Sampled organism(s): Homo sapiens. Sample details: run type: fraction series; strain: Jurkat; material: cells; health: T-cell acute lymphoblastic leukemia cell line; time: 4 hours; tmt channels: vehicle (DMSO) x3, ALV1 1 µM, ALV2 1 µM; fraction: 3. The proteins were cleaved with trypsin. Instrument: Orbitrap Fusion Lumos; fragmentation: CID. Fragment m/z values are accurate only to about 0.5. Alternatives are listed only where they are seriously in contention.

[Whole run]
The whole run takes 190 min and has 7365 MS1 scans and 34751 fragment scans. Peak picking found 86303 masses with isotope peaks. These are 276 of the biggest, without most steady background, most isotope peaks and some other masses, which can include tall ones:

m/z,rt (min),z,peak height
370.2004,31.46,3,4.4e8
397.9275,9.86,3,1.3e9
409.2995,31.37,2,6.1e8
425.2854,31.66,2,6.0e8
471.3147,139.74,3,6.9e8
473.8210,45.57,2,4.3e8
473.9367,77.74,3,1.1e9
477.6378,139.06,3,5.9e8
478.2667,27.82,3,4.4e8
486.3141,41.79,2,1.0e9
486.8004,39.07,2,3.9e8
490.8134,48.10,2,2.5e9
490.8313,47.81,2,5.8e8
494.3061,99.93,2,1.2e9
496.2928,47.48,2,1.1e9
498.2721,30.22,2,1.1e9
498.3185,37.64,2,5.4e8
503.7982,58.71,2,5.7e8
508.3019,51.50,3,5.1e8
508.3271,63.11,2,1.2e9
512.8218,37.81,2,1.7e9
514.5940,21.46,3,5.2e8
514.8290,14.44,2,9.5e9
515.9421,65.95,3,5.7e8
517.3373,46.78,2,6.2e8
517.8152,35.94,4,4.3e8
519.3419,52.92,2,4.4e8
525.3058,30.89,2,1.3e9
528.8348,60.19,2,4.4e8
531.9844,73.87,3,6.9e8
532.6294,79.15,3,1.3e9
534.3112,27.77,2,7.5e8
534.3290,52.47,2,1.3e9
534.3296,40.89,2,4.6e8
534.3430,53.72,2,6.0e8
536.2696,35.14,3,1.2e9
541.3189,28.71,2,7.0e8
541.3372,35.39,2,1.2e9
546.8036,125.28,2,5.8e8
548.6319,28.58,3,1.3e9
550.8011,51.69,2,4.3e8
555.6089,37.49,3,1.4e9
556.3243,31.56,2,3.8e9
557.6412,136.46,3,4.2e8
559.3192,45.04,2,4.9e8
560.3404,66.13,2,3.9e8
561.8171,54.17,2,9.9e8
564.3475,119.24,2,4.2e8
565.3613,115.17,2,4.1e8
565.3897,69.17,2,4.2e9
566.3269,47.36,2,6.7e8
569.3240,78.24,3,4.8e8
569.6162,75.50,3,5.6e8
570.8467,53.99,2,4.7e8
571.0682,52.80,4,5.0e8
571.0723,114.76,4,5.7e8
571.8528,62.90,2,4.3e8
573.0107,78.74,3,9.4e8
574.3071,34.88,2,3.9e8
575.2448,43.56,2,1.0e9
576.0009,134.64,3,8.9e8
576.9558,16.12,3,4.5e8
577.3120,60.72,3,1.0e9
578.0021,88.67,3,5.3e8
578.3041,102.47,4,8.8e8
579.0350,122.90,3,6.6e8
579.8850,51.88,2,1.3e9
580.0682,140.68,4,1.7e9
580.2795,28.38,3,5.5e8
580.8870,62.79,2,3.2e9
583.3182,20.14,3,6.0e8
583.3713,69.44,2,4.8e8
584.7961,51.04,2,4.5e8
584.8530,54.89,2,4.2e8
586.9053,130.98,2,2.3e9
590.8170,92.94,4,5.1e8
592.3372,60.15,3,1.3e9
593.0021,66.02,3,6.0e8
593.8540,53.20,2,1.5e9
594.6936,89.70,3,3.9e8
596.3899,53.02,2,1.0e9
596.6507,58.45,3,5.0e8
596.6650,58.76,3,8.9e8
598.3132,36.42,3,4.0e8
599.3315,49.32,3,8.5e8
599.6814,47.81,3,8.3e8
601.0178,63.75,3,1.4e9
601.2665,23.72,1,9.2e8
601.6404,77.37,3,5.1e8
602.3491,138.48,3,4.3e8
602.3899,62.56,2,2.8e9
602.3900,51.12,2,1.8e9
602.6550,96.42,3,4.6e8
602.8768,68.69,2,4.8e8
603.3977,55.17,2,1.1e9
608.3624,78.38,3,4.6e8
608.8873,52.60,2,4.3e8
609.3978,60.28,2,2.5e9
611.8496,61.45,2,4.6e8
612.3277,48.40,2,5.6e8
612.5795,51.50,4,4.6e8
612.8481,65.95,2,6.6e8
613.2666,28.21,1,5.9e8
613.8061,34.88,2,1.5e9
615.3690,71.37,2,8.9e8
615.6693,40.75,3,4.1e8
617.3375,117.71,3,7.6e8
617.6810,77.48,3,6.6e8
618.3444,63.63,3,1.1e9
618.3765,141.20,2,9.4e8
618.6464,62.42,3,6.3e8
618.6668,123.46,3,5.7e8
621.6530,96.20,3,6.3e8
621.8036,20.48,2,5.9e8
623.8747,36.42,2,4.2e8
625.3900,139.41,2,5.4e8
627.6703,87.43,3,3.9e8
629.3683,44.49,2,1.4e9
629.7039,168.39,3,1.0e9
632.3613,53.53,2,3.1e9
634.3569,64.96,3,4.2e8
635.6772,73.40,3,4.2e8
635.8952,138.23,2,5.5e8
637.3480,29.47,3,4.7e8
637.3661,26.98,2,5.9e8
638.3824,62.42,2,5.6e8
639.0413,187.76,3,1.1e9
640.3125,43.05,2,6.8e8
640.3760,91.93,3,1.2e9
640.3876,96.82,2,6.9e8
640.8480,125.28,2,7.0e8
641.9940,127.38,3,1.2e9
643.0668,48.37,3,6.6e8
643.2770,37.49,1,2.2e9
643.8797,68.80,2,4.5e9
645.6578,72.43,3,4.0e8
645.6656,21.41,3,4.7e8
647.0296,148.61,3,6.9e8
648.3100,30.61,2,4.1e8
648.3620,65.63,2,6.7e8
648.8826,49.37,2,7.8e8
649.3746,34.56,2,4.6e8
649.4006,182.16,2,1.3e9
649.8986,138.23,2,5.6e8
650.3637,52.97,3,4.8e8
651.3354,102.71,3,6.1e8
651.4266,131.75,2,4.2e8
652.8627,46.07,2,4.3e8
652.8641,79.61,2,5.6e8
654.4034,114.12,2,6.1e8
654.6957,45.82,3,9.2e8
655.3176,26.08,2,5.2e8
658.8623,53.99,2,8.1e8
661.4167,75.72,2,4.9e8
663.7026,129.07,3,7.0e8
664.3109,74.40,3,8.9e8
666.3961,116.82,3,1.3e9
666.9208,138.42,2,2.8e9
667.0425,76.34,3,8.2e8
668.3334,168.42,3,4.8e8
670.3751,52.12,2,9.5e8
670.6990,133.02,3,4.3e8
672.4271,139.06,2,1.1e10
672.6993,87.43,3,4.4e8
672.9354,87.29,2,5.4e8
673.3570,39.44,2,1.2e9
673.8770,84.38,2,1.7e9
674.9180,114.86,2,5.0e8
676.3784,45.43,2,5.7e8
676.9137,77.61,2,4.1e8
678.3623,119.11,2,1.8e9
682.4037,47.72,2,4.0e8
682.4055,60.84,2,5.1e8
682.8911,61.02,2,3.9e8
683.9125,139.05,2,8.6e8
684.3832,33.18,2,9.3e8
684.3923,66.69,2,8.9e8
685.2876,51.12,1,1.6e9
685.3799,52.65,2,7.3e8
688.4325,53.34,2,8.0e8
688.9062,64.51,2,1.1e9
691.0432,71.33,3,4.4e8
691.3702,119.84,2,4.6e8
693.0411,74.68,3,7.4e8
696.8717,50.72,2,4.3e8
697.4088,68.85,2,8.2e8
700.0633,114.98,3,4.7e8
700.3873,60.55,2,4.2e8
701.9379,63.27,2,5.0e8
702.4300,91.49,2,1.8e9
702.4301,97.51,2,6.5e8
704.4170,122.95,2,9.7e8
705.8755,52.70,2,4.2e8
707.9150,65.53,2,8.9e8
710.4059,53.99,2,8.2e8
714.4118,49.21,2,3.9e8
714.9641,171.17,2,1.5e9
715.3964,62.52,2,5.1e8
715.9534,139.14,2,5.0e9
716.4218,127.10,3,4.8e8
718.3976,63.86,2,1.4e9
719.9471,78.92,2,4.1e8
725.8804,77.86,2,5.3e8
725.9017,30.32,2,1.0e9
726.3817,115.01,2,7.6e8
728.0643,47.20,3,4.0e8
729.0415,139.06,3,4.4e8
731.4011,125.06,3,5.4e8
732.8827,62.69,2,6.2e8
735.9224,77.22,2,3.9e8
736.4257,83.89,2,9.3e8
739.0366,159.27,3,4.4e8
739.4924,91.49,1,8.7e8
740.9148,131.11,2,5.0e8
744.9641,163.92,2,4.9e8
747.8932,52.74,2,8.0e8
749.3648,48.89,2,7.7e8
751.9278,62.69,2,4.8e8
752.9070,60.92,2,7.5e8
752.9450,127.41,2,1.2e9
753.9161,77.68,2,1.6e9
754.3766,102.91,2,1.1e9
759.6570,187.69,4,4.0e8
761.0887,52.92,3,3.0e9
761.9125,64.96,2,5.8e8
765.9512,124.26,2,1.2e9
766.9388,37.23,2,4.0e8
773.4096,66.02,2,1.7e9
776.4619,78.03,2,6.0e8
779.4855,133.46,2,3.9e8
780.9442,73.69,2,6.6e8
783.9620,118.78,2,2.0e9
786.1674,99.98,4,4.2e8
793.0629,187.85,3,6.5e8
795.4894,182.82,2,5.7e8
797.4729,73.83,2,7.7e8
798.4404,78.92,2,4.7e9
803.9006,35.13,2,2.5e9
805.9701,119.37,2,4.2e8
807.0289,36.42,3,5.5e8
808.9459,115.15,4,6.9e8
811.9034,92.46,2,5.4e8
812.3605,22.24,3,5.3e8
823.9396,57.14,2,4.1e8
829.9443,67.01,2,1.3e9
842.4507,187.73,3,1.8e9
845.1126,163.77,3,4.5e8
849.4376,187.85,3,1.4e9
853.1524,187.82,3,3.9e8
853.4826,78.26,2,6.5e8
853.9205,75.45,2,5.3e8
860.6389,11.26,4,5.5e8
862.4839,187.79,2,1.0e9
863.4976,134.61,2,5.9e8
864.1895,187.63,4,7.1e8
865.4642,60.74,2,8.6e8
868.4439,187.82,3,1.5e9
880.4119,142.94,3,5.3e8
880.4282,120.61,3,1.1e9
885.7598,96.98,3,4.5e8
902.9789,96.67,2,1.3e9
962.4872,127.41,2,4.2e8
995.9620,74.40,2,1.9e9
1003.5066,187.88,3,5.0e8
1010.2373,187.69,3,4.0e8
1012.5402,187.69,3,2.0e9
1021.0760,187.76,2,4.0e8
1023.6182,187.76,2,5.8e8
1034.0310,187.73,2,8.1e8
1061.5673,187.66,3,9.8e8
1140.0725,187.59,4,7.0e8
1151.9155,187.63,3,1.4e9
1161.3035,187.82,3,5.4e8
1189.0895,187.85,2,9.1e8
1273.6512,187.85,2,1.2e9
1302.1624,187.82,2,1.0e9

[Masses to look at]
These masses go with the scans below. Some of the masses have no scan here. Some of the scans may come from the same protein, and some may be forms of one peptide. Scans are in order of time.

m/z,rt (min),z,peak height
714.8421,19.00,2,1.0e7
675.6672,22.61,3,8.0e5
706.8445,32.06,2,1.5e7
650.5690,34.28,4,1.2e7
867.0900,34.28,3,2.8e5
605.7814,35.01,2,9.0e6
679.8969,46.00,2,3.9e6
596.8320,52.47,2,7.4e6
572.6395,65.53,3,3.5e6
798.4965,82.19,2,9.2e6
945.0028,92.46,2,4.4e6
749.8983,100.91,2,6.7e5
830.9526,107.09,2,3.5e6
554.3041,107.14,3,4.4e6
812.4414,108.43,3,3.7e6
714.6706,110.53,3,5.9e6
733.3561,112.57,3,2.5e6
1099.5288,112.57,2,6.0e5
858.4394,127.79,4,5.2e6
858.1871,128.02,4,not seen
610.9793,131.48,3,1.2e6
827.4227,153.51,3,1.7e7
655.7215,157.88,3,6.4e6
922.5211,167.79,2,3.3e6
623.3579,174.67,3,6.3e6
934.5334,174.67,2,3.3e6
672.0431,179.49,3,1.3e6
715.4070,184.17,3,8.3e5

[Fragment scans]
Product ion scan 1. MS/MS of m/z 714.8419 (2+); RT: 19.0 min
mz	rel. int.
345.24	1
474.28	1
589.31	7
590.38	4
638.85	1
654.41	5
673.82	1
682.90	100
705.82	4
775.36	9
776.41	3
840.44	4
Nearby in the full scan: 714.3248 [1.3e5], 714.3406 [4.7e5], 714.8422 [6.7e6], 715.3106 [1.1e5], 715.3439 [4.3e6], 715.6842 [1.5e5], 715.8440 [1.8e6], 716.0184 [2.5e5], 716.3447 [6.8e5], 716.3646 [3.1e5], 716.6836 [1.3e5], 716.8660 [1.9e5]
Top candidate: (+229.16)-DEDADM(+15.99)MK(+229.16) - possible; or (+229.16)-DEDADMM(+15.99)K(+229.16) - possible
The fragments leave the site open.
Explained peaks for the first candidate:
345.24  b1
474.28  b2
589.31  b3
654.41  y3
705.82  p-H2O^2
775.36  b5
776.41  b5 M+1
840.44  y5

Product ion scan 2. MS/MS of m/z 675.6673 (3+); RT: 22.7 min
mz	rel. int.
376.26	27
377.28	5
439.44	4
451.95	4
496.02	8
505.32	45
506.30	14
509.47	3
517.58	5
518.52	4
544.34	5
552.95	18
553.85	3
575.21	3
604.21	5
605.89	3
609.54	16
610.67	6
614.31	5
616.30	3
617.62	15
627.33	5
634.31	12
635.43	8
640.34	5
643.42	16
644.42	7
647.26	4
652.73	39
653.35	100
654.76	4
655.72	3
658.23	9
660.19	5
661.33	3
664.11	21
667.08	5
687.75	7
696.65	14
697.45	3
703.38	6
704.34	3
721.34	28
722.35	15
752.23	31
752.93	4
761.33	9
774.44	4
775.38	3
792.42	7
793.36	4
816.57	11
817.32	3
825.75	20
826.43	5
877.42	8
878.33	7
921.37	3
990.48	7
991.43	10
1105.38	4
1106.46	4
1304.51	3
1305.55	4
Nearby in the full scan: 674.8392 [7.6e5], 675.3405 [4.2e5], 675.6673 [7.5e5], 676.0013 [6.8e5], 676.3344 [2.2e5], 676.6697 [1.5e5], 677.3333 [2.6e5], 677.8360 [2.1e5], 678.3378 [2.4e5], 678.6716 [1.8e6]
Top candidate: (+229.16)-AM(+15.99)ENGEIDQASEEK(+229.16) - confident
Explained peaks:
376.26  y1
377.28  y1 M+1
496.02  b7^2
505.32  y2
506.30  y2 M+1
616.30  y3-H2O
617.62  b9^2
634.31  y3
652.73  b10^2
696.65  b11^2
703.38  y4-H2O
721.34  y4
722.35  y4 M+1
752.23  b12-H2O^2
761.33  b12^2
774.44  y5-H2O
792.42  y5
793.36  y5 M+1
816.57  b13-H2O^2
825.75  b13^2
877.42  b6
990.48  b7
1304.51  b10

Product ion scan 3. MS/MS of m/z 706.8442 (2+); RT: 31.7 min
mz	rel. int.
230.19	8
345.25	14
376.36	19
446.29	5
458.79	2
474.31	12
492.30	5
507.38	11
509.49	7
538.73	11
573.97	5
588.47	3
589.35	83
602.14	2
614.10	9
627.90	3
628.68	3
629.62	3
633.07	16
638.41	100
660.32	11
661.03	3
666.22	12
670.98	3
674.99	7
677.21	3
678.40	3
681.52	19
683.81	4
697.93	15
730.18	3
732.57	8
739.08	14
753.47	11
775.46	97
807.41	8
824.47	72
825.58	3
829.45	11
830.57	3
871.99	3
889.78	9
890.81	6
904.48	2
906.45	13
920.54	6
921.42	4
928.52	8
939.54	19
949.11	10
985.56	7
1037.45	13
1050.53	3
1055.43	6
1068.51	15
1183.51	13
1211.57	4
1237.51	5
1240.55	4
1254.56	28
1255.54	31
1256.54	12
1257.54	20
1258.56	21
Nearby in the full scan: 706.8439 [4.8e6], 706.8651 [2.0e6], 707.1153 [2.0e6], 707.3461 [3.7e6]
Top candidate: (+229.16)-DEDADMMK(+229.16) - confident
Explained peaks:
345.25  b1
376.36  y1
446.29  a2
474.31  b2
507.38  y2
589.35  b3
638.41  y3
660.32  b4
697.93  p-H2O^2
753.47  y4
775.46  b5
807.41  y5-NH3
824.47  y5
825.58  y5 M+1
906.45  b6
939.54  y6
1037.45  b7
1050.53  y7-H2O
1068.51  y7

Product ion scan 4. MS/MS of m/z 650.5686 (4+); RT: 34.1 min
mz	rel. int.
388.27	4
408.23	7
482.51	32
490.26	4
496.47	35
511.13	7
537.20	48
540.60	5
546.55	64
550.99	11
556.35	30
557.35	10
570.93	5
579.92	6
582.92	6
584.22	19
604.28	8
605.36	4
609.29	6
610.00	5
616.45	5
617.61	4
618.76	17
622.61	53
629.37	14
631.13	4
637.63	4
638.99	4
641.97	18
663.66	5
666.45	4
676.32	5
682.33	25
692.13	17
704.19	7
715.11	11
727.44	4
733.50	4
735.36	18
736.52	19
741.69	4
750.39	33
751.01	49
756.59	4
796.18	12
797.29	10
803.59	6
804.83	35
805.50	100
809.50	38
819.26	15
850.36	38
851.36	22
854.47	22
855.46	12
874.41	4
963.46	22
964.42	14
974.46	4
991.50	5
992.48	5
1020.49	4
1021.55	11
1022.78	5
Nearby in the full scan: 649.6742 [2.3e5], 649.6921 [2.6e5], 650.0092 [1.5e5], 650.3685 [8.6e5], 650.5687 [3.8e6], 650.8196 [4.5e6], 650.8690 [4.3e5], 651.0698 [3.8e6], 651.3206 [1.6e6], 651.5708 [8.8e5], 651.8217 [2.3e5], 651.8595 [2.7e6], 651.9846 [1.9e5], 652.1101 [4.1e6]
Top candidate: (+229.16)-ASPAPGSGHPEGPGAHLDMNSLDR - confident
Explained peaks:
388.27  b2
482.51  y8^2
490.26  y4
496.47  b9^2
537.20  y15^3
546.55  b16^3
550.99  y9^2
556.35  b4
557.35  b4 M+1
584.22  b17^3
604.28  y5
605.36  y5 M+1
609.29  b11^2
622.61  b18^3
682.33  y20^3 or a6
692.13  y13^2
715.11  b14^2
735.36  y6
750.39  b15^2
756.59  y14^2
804.83  y15^2
819.26  b16^2
850.36  y7
851.36  y7 M+1
854.47  b8
855.46  b8 M+1
963.46  y8
964.42  y8 M+1
991.50  b9

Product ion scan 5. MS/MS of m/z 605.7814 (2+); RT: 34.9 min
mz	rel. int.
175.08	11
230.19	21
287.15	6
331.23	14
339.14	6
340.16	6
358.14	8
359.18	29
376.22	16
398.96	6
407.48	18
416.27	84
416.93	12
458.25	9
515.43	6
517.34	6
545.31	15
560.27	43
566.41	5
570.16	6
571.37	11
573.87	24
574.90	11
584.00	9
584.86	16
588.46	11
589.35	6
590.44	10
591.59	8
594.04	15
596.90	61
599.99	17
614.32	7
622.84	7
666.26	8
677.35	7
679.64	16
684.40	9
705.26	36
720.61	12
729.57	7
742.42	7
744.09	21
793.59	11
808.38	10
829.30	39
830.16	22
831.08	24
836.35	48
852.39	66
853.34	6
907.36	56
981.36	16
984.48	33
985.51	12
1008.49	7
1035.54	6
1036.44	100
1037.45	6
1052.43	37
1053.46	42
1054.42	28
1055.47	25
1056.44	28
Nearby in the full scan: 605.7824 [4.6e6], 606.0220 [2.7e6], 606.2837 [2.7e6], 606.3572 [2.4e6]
Top candidate: (+229.16)-EWC(+57.02)MAER - confident
Explained peaks:
175.08  y1
287.15  y2-NH3
331.23  a1
358.14  y3-NH3
359.18  b1
517.34  a2
545.31  b2
596.90  p-H2O^2
666.26  y5
677.35  a3
705.26  b3
808.38  a4
836.35  b4
852.39  y6
853.34  y6 M+1
907.36  b5
1008.49  a6
1036.44  b6
1037.45  b6 M+1

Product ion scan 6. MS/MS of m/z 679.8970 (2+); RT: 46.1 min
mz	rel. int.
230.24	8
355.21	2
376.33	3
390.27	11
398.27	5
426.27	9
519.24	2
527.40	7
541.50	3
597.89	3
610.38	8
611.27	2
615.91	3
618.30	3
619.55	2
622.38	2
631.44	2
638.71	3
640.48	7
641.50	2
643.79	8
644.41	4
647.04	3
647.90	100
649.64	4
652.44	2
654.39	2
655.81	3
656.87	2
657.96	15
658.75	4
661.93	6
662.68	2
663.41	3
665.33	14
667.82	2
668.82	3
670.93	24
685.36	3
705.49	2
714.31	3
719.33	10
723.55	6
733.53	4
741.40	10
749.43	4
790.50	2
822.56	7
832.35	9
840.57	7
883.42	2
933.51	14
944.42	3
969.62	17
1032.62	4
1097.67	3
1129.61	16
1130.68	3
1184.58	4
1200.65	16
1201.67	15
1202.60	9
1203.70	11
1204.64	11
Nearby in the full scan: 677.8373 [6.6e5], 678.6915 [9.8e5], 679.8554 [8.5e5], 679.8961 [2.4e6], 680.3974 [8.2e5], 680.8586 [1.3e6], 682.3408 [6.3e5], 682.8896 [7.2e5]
Top candidate: (+229.16)-PVTLTVEQSR - confident
Explained peaks:
390.27  y3
398.27  a2
426.27  b2
519.24  y4
527.40  b3
618.30  y5
622.38  b4-H2O
640.48  b4
641.50  b4 M+1
670.93  p-H2O^2
719.33  y6
723.55  b5-H2O
741.40  b5
822.56  b6-H2O
832.35  y7
840.57  b6
933.51  y8
969.62  b7
1032.62  y9
1097.67  b8
1184.58  b9

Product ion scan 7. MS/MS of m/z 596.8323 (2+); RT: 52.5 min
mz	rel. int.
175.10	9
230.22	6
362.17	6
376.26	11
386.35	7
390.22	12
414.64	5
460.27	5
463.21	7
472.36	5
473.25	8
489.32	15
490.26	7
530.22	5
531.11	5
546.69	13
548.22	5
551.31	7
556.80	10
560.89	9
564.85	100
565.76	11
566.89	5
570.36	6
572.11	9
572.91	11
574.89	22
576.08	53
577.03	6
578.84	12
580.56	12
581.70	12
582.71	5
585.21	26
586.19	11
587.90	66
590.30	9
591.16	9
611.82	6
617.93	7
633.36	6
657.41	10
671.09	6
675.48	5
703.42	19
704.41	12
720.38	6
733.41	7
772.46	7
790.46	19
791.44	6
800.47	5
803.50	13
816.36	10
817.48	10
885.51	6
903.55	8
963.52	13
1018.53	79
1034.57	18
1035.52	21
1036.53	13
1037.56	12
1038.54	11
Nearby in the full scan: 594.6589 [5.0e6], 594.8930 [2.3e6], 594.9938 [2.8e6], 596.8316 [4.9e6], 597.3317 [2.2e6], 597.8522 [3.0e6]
Top candidate: (+229.16)-C(+57.02)VTLSLDR - confident
Explained peaks:
175.10  y1
362.17  a1
390.22  b1
472.36  y4-H2O
473.25  y4-NH3
489.32  b2
587.90  p-H2O^2
590.30  b3
675.48  a4
703.42  b4
704.41  y6
772.46  b5-H2O
790.46  b5
791.44  b5 M+1
803.50  y7
885.51  b6-H2O
903.55  b6
1018.53  b7

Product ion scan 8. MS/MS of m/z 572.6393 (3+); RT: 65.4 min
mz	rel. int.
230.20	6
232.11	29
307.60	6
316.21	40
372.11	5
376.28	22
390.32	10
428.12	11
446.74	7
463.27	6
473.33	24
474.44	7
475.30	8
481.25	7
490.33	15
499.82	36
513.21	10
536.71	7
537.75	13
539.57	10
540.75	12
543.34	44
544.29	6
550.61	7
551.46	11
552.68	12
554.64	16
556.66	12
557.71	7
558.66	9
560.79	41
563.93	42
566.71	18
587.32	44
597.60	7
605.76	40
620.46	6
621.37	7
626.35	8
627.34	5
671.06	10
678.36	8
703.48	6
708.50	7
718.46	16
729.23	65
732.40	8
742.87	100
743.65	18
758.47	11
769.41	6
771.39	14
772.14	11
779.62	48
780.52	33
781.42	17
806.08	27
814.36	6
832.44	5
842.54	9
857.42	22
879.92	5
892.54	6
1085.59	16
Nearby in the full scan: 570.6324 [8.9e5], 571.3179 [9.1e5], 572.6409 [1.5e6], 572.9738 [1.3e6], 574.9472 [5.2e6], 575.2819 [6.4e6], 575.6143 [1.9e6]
Top candidate: (+229.16)-ALEWLGADRNEGR - confident
Explained peaks:
232.11  y2
316.21  y5^2
475.30  y4
543.34  b3 or b8^2
566.71  p-H2O^3
587.32  y10^2
621.37  b9^2
678.36  b10^2
708.50  y12^2
729.23  b4
742.87  b11^2
771.39  b12^2
842.54  b5
857.42  y8-NH3
1085.59  b8

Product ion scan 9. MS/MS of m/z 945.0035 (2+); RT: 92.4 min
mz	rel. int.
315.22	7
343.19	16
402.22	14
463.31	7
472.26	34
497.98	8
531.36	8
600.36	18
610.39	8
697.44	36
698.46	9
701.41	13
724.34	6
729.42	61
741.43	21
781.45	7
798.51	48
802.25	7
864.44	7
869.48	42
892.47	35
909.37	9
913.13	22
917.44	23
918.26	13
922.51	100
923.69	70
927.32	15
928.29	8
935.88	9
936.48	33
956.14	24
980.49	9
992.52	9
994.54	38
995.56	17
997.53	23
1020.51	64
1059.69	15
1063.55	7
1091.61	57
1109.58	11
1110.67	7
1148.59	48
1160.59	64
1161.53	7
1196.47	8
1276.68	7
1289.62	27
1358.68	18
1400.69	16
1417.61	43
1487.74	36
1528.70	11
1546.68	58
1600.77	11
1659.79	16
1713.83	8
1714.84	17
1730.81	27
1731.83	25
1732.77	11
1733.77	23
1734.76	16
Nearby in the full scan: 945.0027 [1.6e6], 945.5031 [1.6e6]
Top candidate: (+229.16)-IEQEYQAGPLELNR - confident
Explained peaks:
315.22  a1
343.19  b1
402.22  y3
472.26  b2
531.36  y4
600.36  b3
701.41  a4
724.34  y6-NH3
729.42  b4
741.43  y6
781.45  y7-NH3
798.51  y7
864.44  a5
869.48  y8
892.47  b5
935.88  p-H2O^2
980.49  y9-NH3
992.52  a6
997.53  y9
1020.51  b6
1063.55  a7
1091.61  b7
1148.59  b8
1160.59  y10
1161.53  y10 M+1
1289.62  y11
1358.68  b10
1400.69  y12-NH3
1417.61  y12
1487.74  b11
1528.70  y13-H2O
1546.68  y13
1600.77  b12
1714.84  b13

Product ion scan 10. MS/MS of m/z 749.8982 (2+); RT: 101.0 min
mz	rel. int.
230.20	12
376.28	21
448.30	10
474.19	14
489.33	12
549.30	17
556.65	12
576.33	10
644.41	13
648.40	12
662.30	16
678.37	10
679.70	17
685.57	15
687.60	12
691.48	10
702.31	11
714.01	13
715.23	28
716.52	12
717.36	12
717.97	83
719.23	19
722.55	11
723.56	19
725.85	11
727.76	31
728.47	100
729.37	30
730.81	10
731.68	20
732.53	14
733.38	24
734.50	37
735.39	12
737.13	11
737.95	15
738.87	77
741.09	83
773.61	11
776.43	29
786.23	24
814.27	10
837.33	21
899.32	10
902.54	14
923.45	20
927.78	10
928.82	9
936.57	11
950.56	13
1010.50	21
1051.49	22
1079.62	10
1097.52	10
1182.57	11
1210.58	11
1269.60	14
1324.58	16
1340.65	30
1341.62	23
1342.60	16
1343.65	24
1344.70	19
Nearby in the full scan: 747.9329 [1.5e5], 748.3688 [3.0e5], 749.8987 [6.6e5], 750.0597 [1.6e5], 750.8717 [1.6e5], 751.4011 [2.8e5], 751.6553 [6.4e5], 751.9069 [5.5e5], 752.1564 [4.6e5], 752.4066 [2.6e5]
Top candidate: (+229.16)-SMTINFSSLNR - confident
Explained peaks:
448.30  b2
489.33  y4
549.30  b3
576.33  y5
644.41  b4-H2O
662.30  b4
741.09  p-H2O^2
776.43  b5
837.33  y7
923.45  b6
950.56  y8
1010.50  b7
1051.49  y9
1079.62  b8-H2O
1097.52  b8
1182.57  y10
1210.58  b9
1324.58  b10

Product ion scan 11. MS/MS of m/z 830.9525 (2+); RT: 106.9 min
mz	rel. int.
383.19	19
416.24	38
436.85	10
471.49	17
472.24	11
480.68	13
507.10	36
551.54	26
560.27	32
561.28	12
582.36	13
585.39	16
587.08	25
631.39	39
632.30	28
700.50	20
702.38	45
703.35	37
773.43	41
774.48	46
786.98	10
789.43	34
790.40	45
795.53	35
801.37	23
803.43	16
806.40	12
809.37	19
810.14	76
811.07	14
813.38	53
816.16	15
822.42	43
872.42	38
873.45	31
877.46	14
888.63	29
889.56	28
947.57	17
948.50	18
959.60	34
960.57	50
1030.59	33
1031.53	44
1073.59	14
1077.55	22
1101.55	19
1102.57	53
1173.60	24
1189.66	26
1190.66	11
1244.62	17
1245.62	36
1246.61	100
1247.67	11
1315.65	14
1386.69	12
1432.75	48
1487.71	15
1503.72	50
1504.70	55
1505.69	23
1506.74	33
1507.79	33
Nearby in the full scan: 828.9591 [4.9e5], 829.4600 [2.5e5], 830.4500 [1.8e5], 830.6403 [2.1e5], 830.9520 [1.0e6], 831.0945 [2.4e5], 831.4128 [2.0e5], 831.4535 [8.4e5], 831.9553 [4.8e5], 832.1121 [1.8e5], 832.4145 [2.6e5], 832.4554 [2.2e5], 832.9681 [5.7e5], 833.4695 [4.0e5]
Top candidate: (+229.16)-WGSAAAVSAAAAAATR - confident
Explained peaks:
416.24  b1
472.24  y5-NH3
551.54  y13^2
560.27  y6 or b3
631.39  y7 or b4
702.38  y8 or b5
773.43  b6
789.43  y9
872.42  b7
888.63  y10
959.60  y11
1030.59  y12
1073.59  a10
1101.55  y13 or b10
1245.62  y15

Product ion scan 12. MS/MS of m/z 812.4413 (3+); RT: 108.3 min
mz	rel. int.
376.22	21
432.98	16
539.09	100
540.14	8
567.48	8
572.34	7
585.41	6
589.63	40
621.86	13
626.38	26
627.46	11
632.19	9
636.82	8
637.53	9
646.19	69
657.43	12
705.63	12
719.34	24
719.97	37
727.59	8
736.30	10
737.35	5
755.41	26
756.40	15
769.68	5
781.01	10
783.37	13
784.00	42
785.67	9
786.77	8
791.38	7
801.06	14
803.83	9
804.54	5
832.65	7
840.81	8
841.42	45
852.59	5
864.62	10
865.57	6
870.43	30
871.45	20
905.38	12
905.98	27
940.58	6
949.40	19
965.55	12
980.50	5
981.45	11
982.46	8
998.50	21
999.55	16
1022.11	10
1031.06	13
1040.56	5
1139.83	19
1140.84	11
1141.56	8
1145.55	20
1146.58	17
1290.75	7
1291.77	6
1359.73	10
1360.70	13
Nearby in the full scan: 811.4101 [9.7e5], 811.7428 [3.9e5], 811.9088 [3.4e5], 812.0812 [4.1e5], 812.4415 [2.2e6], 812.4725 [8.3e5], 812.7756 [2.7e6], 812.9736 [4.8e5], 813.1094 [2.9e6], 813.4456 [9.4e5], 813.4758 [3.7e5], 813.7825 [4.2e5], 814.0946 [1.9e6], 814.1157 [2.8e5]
Top candidate: (+229.16)-K(+229.16)YNPDTLFQDESYK(+229.16) - confident
Explained peaks:
376.22  y1
432.98  b3^2
539.09  b5^2
589.63  b6^2
626.38  y3
627.46  y3 M+1
636.82  b7-H2O^2
646.19  b7^2
719.34  b8^2
755.41  y4
756.40  y4 M+1
783.37  b9^2
841.42  b10^2
864.62  b3
865.57  b3 M+1
870.43  y5
871.45  y5 M+1
905.38  b11^2
949.40  b12^2
980.50  y6-H2O
981.45  y6-NH3
982.46  y6-NH3 M+1
998.50  y6
999.55  y6 M+1
1145.55  y7
1146.58  y7 M+1
1290.75  b7
1291.77  b7 M+1
1359.73  y9

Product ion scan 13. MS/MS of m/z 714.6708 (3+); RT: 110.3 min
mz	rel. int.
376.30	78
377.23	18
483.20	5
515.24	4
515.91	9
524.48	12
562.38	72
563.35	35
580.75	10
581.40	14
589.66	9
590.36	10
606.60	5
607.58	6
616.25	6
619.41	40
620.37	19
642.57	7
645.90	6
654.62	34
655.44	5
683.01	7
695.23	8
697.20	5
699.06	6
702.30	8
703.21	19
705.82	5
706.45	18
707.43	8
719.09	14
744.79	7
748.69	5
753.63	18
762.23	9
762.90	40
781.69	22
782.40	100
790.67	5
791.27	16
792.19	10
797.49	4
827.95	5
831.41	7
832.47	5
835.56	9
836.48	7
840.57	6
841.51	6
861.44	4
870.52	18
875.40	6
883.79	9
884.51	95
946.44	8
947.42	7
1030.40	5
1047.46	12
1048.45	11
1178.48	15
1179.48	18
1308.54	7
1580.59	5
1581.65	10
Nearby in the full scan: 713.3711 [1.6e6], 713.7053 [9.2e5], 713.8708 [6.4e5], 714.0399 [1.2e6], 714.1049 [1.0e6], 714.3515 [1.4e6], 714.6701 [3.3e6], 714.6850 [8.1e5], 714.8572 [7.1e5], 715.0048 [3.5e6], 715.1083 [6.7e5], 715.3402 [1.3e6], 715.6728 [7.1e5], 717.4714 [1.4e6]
Top candidate: (+229.16)-EDDIEDTMEESGWK(+229.16) - confident
Explained peaks:
376.30  y1
377.23  y1 M+1
515.24  b7-H2O^2
524.48  b7^2
562.38  y2
563.35  y2 M+1
580.75  b8-H2O^2
619.41  y3
620.37  y3 M+1
654.62  b9^2
702.30  b4
706.45  y4
707.43  y4 M+1
719.09  b10^2
753.63  b11-H2O^2
762.23  b11^2
791.27  b12^2
831.41  b5
832.47  b5 M+1
835.56  y5
946.44  b6
1047.46  b7
1178.48  b8
1580.59  b12

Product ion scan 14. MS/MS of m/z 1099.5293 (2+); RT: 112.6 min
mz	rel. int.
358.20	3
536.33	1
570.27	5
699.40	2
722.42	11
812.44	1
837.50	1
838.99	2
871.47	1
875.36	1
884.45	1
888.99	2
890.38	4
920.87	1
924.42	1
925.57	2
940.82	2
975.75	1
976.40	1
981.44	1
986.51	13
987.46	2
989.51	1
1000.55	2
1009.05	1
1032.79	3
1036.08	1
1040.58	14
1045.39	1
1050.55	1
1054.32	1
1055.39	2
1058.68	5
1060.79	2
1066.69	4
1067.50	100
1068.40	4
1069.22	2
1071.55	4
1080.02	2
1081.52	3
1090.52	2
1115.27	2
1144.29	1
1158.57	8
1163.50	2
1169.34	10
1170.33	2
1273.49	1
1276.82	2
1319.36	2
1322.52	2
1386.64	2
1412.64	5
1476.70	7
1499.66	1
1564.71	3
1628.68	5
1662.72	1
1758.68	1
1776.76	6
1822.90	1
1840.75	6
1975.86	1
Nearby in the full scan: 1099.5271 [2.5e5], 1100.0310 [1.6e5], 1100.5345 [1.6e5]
Top candidate: (+229.16)-QPDELLDSM(+15.99)SDWC(+57.02)K(+229.16) - confident
Explained peaks:
536.33  y2
570.27  b3
699.40  b4
722.42  y3
925.57  b6
1040.58  b7
1071.55  y6
1158.57  y7
1476.70  b11
1628.68  y11
1840.75  y13

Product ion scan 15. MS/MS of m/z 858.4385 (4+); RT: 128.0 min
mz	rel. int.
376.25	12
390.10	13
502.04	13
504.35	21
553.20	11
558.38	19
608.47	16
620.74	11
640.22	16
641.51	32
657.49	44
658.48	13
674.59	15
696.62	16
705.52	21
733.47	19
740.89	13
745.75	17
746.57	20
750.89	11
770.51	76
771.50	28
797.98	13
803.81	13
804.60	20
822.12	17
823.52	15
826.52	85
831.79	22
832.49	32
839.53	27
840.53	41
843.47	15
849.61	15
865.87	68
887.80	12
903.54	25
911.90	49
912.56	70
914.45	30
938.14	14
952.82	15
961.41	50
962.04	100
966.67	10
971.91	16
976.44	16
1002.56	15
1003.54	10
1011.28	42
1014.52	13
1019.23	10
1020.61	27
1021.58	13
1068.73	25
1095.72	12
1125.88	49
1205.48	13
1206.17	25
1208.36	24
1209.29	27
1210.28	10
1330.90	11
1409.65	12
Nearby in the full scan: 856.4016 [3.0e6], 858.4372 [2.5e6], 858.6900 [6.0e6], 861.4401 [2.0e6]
Top candidate: (+229.16)-TINVLSYC(+57.02)NDVVC(+57.02)GDHIIISGHNDQK(+229.16) as its M+1 isotope - confident
Explained peaks:
376.25  y1
504.35  y2
558.38  b3
608.47  y14^3
641.51  y15^3
657.49  b4
658.48  b4 M+1
674.59  y16^3
733.47  y4
750.89  y18^3
770.51  b5
771.50  b5 M+1
839.53  b6-H2O
840.53  b6-NH3
911.90  y14^2
938.14  b23^3
961.41  y15^2
976.44  b24^3
1011.28  y16^2
1014.52  y7
1020.61  b7
1021.58  b7 M+1
1068.73  y17^2
1095.72  b17^2
1125.88  y18^2
1205.48  y19^2
1330.90  y21^2
1409.65  b10

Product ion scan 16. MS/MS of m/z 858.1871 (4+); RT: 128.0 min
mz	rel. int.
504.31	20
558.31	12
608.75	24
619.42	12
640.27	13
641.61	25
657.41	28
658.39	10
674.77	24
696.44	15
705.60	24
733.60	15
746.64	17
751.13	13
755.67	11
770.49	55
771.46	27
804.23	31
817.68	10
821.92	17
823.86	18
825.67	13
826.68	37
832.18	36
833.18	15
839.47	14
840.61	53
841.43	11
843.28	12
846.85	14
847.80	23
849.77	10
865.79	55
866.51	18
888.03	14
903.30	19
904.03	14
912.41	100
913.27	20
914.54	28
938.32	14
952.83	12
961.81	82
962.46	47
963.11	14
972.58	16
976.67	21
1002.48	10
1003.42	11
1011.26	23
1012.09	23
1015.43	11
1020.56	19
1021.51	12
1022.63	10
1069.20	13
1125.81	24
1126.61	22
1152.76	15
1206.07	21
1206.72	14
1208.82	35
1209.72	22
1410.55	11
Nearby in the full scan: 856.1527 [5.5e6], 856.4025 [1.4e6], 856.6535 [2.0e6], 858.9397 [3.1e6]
Top candidate: (+229.16)-TINVLSYC(+57.02)NDVVC(+57.02)GDHIIISGHNDQK(+229.16) - confident
Explained peaks:
504.31  y2
558.31  b3
619.42  y3
641.61  y15^3
657.41  b4
658.39  b4 M+1
733.60  y4
770.49  b5
771.46  b5 M+1
804.23  y19^3
832.18  y13^2
839.47  b6-H2O
912.41  y14^2
961.81  y15^2
1011.26  y16^2
1020.56  b7
1021.51  b7 M+1
1125.81  y18^2
1206.07  y19^2
1208.82  b19^2

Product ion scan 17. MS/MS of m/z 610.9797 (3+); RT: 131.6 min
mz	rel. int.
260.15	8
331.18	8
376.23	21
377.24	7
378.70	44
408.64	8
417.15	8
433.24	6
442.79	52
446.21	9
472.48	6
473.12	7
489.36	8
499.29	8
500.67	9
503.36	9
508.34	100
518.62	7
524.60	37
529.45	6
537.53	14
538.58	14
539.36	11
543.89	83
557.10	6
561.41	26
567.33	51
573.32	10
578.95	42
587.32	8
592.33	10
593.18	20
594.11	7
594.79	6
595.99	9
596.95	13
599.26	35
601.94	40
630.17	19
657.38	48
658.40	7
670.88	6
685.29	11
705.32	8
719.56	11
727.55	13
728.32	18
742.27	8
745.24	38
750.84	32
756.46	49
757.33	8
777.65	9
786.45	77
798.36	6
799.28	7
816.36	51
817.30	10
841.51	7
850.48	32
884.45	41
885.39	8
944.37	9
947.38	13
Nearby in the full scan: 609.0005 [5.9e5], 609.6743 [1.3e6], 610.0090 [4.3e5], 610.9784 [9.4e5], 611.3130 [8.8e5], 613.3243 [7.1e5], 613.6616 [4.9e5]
Top candidate: (+229.16)-ENALVQMADGNQAQL - confident
Explained peaks:
260.15  y2
473.12  b2
499.29  b7-H2O^2
508.34  b7^2
543.89  b8^2
573.32  y5
592.33  b9-H2O^2
630.17  y6 or b10^2
657.38  b4
658.40  b4 M+1
745.24  y7
750.84  b12^2
756.46  b5
757.33  b5 M+1
786.45  b13^2
798.36  y8-H2O
799.28  y8-NH3
816.36  y8
817.30  y8 M+1
841.51  b14-H2O^2
850.48  b14^2
884.45  b6
885.39  b6 M+1
947.38  y9

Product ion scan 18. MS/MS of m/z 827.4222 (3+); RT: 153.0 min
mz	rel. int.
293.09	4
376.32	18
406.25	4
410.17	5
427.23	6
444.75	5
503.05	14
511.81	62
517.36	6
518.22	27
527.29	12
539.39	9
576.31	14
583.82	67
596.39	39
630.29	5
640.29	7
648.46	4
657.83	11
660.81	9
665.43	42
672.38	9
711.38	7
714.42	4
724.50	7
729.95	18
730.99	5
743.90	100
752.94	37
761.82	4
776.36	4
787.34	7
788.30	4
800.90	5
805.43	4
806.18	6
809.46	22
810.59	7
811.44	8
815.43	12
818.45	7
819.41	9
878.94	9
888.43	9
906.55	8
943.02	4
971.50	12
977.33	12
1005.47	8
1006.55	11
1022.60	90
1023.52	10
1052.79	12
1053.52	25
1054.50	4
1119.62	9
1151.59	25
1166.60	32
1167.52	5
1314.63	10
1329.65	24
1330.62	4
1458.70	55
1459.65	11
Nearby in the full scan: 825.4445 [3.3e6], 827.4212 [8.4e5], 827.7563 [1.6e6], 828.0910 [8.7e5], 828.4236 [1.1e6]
Top candidate: (+229.16)-ENQAFSFLYEPNSQGYK(+229.16) - confident
Explained peaks:
376.32  y1
406.25  y5^2
410.17  b5^2
511.81  y7^2
527.29  b7^2
539.39  y2
576.31  y8^2
583.82  b8^2
596.39  y3
657.83  y9^2
665.43  b9^2
672.38  b4
714.42  y10^2
724.50  y4
729.95  b10^2
811.44  y5
819.41  b5
878.94  b13^2
888.43  b6-H2O
906.55  b6
943.02  b14^2
971.50  b15^2
1005.47  y7-NH3
1022.60  y7
1023.52  y7 M+1
1053.52  b7
1054.50  b7 M+1
1151.59  y8
1166.60  b8
1167.52  b8 M+1
1314.63  y9
1329.65  b9
1330.62  b9 M+1
1458.70  b10
1459.65  b10 M+1

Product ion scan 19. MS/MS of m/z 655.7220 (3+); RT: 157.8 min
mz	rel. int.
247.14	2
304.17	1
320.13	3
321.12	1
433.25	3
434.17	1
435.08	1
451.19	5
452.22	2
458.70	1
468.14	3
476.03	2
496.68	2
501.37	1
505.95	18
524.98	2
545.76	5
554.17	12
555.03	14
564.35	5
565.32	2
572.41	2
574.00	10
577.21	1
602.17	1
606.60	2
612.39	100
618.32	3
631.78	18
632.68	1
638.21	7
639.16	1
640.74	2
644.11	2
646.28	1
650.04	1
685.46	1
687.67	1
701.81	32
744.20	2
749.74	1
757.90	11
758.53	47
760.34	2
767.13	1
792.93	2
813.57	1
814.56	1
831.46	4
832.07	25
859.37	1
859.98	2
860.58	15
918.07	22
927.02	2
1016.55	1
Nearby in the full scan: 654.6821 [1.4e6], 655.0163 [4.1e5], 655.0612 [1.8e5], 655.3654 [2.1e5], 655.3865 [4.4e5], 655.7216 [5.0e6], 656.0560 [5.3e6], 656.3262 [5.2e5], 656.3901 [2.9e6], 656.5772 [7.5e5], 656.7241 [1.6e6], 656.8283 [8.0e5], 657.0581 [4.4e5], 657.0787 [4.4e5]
Top candidate: (+229.16)-SALALQHRPVVLFGDL - confident
Explained peaks:
247.14  y2
433.25  y4-H2O
434.17  y4-H2O M+1
451.19  y4
468.14  b11^3
505.95  b12^3
554.17  b8^2
555.03  b13^3
564.35  y5
572.41  b4
574.00  b14^3
612.39  b15^3
631.78  y11-H2O^2
640.74  y11^2
701.81  b11^2
757.90  b12^2
831.46  b13^2

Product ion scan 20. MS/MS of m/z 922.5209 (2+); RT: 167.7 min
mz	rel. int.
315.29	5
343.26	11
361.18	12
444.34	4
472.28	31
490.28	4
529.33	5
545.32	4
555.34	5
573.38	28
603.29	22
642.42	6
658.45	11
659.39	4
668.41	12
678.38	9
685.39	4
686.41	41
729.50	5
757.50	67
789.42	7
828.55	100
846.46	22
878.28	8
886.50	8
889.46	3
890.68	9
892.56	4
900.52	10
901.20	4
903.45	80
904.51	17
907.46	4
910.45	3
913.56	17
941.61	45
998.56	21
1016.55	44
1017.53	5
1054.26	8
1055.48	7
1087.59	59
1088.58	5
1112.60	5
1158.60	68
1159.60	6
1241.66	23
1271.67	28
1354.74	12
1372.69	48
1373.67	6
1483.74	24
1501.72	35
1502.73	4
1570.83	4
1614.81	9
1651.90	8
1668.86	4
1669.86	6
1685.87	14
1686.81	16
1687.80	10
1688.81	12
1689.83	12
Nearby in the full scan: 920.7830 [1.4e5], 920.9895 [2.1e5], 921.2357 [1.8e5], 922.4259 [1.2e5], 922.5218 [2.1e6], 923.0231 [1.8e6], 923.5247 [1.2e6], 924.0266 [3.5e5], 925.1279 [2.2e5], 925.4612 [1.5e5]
Top candidate: (+229.16)-LETLAAIGGGELESVR - confident
Explained peaks:
315.29  a1
343.26  b1
361.18  y3
444.34  a2
472.28  b2
490.28  y4
545.32  a3
555.34  b3-H2O
573.38  b3
603.29  y5
658.45  a4
668.41  b4-H2O
686.41  b4
729.50  a5
757.50  b5
789.42  y7
828.55  b6
846.46  y8
886.50  y9-NH3
903.45  y9
904.51  y9 M+1
941.61  b7
998.56  b8
1016.55  y10
1017.53  y10 M+1
1087.59  y11
1088.58  y11 M+1
1112.60  b10
1158.60  y12
1159.60  y12 M+1
1241.66  b11
1271.67  y13
1354.74  b12
1372.69  y14
1373.67  y14 M+1
1483.74  b13 or y15-H2O
1501.72  y15
1502.73  y15 M+1
1570.83  b14
1651.90  b15-H2O
1669.86  b15

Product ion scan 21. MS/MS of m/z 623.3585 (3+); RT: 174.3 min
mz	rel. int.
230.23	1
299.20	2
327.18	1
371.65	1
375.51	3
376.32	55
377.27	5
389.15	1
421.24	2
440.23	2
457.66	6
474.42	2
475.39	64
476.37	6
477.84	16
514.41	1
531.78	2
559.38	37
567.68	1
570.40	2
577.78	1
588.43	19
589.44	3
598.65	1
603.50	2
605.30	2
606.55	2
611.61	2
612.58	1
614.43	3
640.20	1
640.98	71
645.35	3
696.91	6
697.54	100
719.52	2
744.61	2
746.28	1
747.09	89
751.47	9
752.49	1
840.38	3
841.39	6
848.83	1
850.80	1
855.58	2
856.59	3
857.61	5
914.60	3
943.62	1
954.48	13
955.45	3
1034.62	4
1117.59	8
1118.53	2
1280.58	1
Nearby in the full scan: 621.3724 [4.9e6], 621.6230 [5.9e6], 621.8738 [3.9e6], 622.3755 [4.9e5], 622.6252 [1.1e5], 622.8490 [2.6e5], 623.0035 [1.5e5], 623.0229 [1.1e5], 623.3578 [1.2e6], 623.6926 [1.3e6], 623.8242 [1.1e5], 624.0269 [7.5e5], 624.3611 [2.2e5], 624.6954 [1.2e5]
Top candidate: (+229.16)-DNGEPVIYYLVK(+229.16) - confident
Explained peaks:
376.32  y1
377.27  y1 M+1
421.24  b6^2
475.39  y2
476.37  y2 M+1
477.84  b7^2
559.38  b8^2
570.40  y3-H2O
588.43  y3
589.44  y3 M+1
603.50  y8-H2O^2
640.98  b9^2
645.35  b4
697.54  b10^2
747.09  b11^2
751.47  y4
752.49  y4 M+1
841.39  b6
914.60  y5
954.48  b7
955.45  b7 M+1
1117.59  b8
1118.53  b8 M+1

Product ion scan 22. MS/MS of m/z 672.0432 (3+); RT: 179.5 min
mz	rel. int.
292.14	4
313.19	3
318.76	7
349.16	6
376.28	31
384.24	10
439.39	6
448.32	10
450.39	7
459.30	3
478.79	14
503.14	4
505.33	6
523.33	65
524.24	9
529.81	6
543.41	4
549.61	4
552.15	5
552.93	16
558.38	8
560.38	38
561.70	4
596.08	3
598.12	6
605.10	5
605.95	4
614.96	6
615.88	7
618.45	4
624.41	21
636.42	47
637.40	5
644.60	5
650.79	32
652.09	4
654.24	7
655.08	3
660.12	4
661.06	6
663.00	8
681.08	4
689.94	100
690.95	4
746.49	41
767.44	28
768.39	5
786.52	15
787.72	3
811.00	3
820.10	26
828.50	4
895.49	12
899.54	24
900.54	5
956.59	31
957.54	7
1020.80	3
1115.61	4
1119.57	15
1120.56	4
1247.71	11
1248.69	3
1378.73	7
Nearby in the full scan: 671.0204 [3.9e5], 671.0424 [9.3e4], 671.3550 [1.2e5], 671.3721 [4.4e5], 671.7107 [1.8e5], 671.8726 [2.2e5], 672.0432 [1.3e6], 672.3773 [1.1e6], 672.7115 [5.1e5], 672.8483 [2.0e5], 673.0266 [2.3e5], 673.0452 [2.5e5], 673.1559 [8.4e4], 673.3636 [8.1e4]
Top candidate: (+229.16)-LTVENIGYQMLM(+15.99)K(+229.16) - confident
Explained peaks:
318.76  y3^2
376.28  y1
384.24  y4^2
448.32  y5^2
450.39  b6^2
478.79  b7^2
505.33  y2-H2O
523.33  y2
524.24  y2 M+1
529.81  y6^2
543.41  b3
558.38  y7^2
560.38  b8^2
614.96  y8^2
618.45  y3-H2O
624.41  b9^2
636.42  y3
637.40  y3 M+1
663.00  y9-H2O^2
689.94  b10^2
746.49  b11^2
767.44  y4
786.52  b5
811.00  b12-H2O^2
820.10  b12^2
895.49  y5
899.54  b6
900.54  b6 M+1
956.59  b7
957.54  b7 M+1
1115.61  y7
1119.57  b8
1120.56  b8 M+1
1247.71  b9
1248.69  b9 M+1
1378.73  b10

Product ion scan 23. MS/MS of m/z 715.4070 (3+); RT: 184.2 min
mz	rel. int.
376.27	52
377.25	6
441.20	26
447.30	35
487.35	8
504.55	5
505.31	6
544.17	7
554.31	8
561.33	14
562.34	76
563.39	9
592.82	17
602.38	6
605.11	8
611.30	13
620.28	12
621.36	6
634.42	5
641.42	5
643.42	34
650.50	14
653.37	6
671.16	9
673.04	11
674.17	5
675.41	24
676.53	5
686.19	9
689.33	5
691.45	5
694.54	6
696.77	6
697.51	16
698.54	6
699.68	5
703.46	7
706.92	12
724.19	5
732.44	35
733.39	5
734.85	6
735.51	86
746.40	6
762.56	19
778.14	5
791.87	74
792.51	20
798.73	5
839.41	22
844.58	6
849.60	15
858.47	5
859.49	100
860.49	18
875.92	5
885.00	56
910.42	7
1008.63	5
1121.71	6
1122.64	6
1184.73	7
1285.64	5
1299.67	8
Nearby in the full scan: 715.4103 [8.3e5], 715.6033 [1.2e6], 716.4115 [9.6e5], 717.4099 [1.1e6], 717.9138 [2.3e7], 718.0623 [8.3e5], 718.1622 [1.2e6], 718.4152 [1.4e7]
Top candidate: (+229.16)-QMLSGIPEVDLGIDAK(+229.16) - confident
Explained peaks:
376.27  y1
377.25  y1 M+1
447.30  y2
562.34  y3
563.39  y3 M+1
592.82  b9^2
602.38  b3
641.42  b10-H2O^2
643.42  y10^2
650.50  b10^2
675.41  y4
676.53  y4 M+1
689.33  b4
706.92  b11^2
732.44  y5
733.39  y5 M+1
735.51  b12^2
746.40  b5
791.87  b13^2
849.60  b14^2
859.49  b6
860.49  b6 M+1
875.92  b15-H2O^2
885.00  b15^2
1184.73  b9
1285.64  y10
1299.67  b10

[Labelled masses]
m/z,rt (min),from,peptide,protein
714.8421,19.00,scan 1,(+229.16)-DEDADM(+15.99)MK(+229.16) (site uncertain),C9orf78
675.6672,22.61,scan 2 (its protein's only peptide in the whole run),(+229.16)-AM(+15.99)ENGEIDQASEEK(+229.16),OSBPL1A (rests on one peptide)
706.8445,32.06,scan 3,(+229.16)-DEDADMMK(+229.16),C9orf78
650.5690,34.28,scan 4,(+229.16)-ASPAPGSGHPEGPGAHLDMNSLDR,TOMM70
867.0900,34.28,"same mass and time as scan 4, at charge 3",(+229.16)-ASPAPGSGHPEGPGAHLDMNSLDR,TOMM70
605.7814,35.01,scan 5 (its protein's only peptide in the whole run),(+229.16)-EWC(+57.02)MAER,VPS53 (rests on one peptide)
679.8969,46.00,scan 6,(+229.16)-PVTLTVEQSR,TM9SF4
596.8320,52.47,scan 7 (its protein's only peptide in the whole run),(+229.16)-C(+57.02)VTLSLDR,TRPC4AP (rests on one peptide)
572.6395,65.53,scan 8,(+229.16)-ALEWLGADRNEGR,MTOR
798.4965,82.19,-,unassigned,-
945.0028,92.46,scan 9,(+229.16)-IEQEYQAGPLELNR,MAN2B2
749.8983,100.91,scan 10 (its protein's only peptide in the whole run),(+229.16)-SMTINFSSLNR,POLQ (rests on one peptide)
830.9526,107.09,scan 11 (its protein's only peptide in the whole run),(+229.16)-WGSAAAVSAAAAAATR,CARNMT1 (rests on one peptide)
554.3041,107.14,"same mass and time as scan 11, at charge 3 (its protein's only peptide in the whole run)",(+229.16)-WGSAAAVSAAAAAATR,CARNMT1 (rests on one peptide)
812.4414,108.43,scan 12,(+229.16)-K(+229.16)YNPDTLFQDESYK(+229.16),CHD8
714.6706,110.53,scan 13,(+229.16)-EDDIEDTMEESGWK(+229.16),TM9SF4
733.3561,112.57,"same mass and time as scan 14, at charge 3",(+229.16)-QPDELLDSM(+15.99)SDWC(+57.02)K(+229.16),REXO2
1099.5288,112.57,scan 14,(+229.16)-QPDELLDSM(+15.99)SDWC(+57.02)K(+229.16),REXO2
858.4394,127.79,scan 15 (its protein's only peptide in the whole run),(+229.16)-TINVLSYC(+57.02)NDVVC(+57.02)GDHIIISGHNDQK(+229.16) as its M+1 isotope,ATG16L2 (rests on one peptide)
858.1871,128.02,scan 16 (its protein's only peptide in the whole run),(+229.16)-TINVLSYC(+57.02)NDVVC(+57.02)GDHIIISGHNDQK(+229.16),ATG16L2 (rests on one peptide)
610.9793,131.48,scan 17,(+229.16)-ENALVQMADGNQAQL,PTBP1
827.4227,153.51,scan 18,(+229.16)-ENQAFSFLYEPNSQGYK(+229.16),SUGP1
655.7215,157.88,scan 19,(+229.16)-SALALQHRPVVLFGDL,MAN2B2
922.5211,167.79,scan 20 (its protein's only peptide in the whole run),(+229.16)-LETLAAIGGGELESVR,PDE4DIP (rests on one peptide)
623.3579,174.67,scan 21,(+229.16)-DNGEPVIYYLVK(+229.16),CHD8
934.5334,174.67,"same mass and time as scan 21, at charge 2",(+229.16)-DNGEPVIYYLVK(+229.16),CHD8
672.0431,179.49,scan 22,(+229.16)-LTVENIGYQMLM(+15.99)K(+229.16),SUGP1
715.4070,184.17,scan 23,(+229.16)-QMLSGIPEVDLGIDAK(+229.16),C9orf78

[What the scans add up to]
- Scans 1, 3 and 23: 2 peptides of Splicing factor C9orf78 (C9orf78, Q9NZ63). These scans cover residues 110-117 and 168-183 of its 289 residues.
- Scans 6 and 13: 2 peptides of Transmembrane 9 superfamily member 4 (TM9SF4, Q92544). These scans cover residues 110-119 and 315-328 of its 642 residues.
- Scans 9 and 19: 2 peptides of Epididymis-specific alpha-mannosidase (MAN2B2, Q9Y2E5). These scans cover residues 700-713 and 838-853 of its 1009 residues.
- Scans 12 and 21: 2 peptides of Chromodomain-helicase-DNA-binding protein 8 (CHD8, Q9HCK8). These scans cover residues 739-750 and 1554-1567 of its 2581 residues.
- Scans 18 and 22: 2 peptides of SURP and G-patch domain-containing protein 1 (SUGP1, Q8IWZ8). These scans cover residues 291-307 and 560-572 of its 645 residues.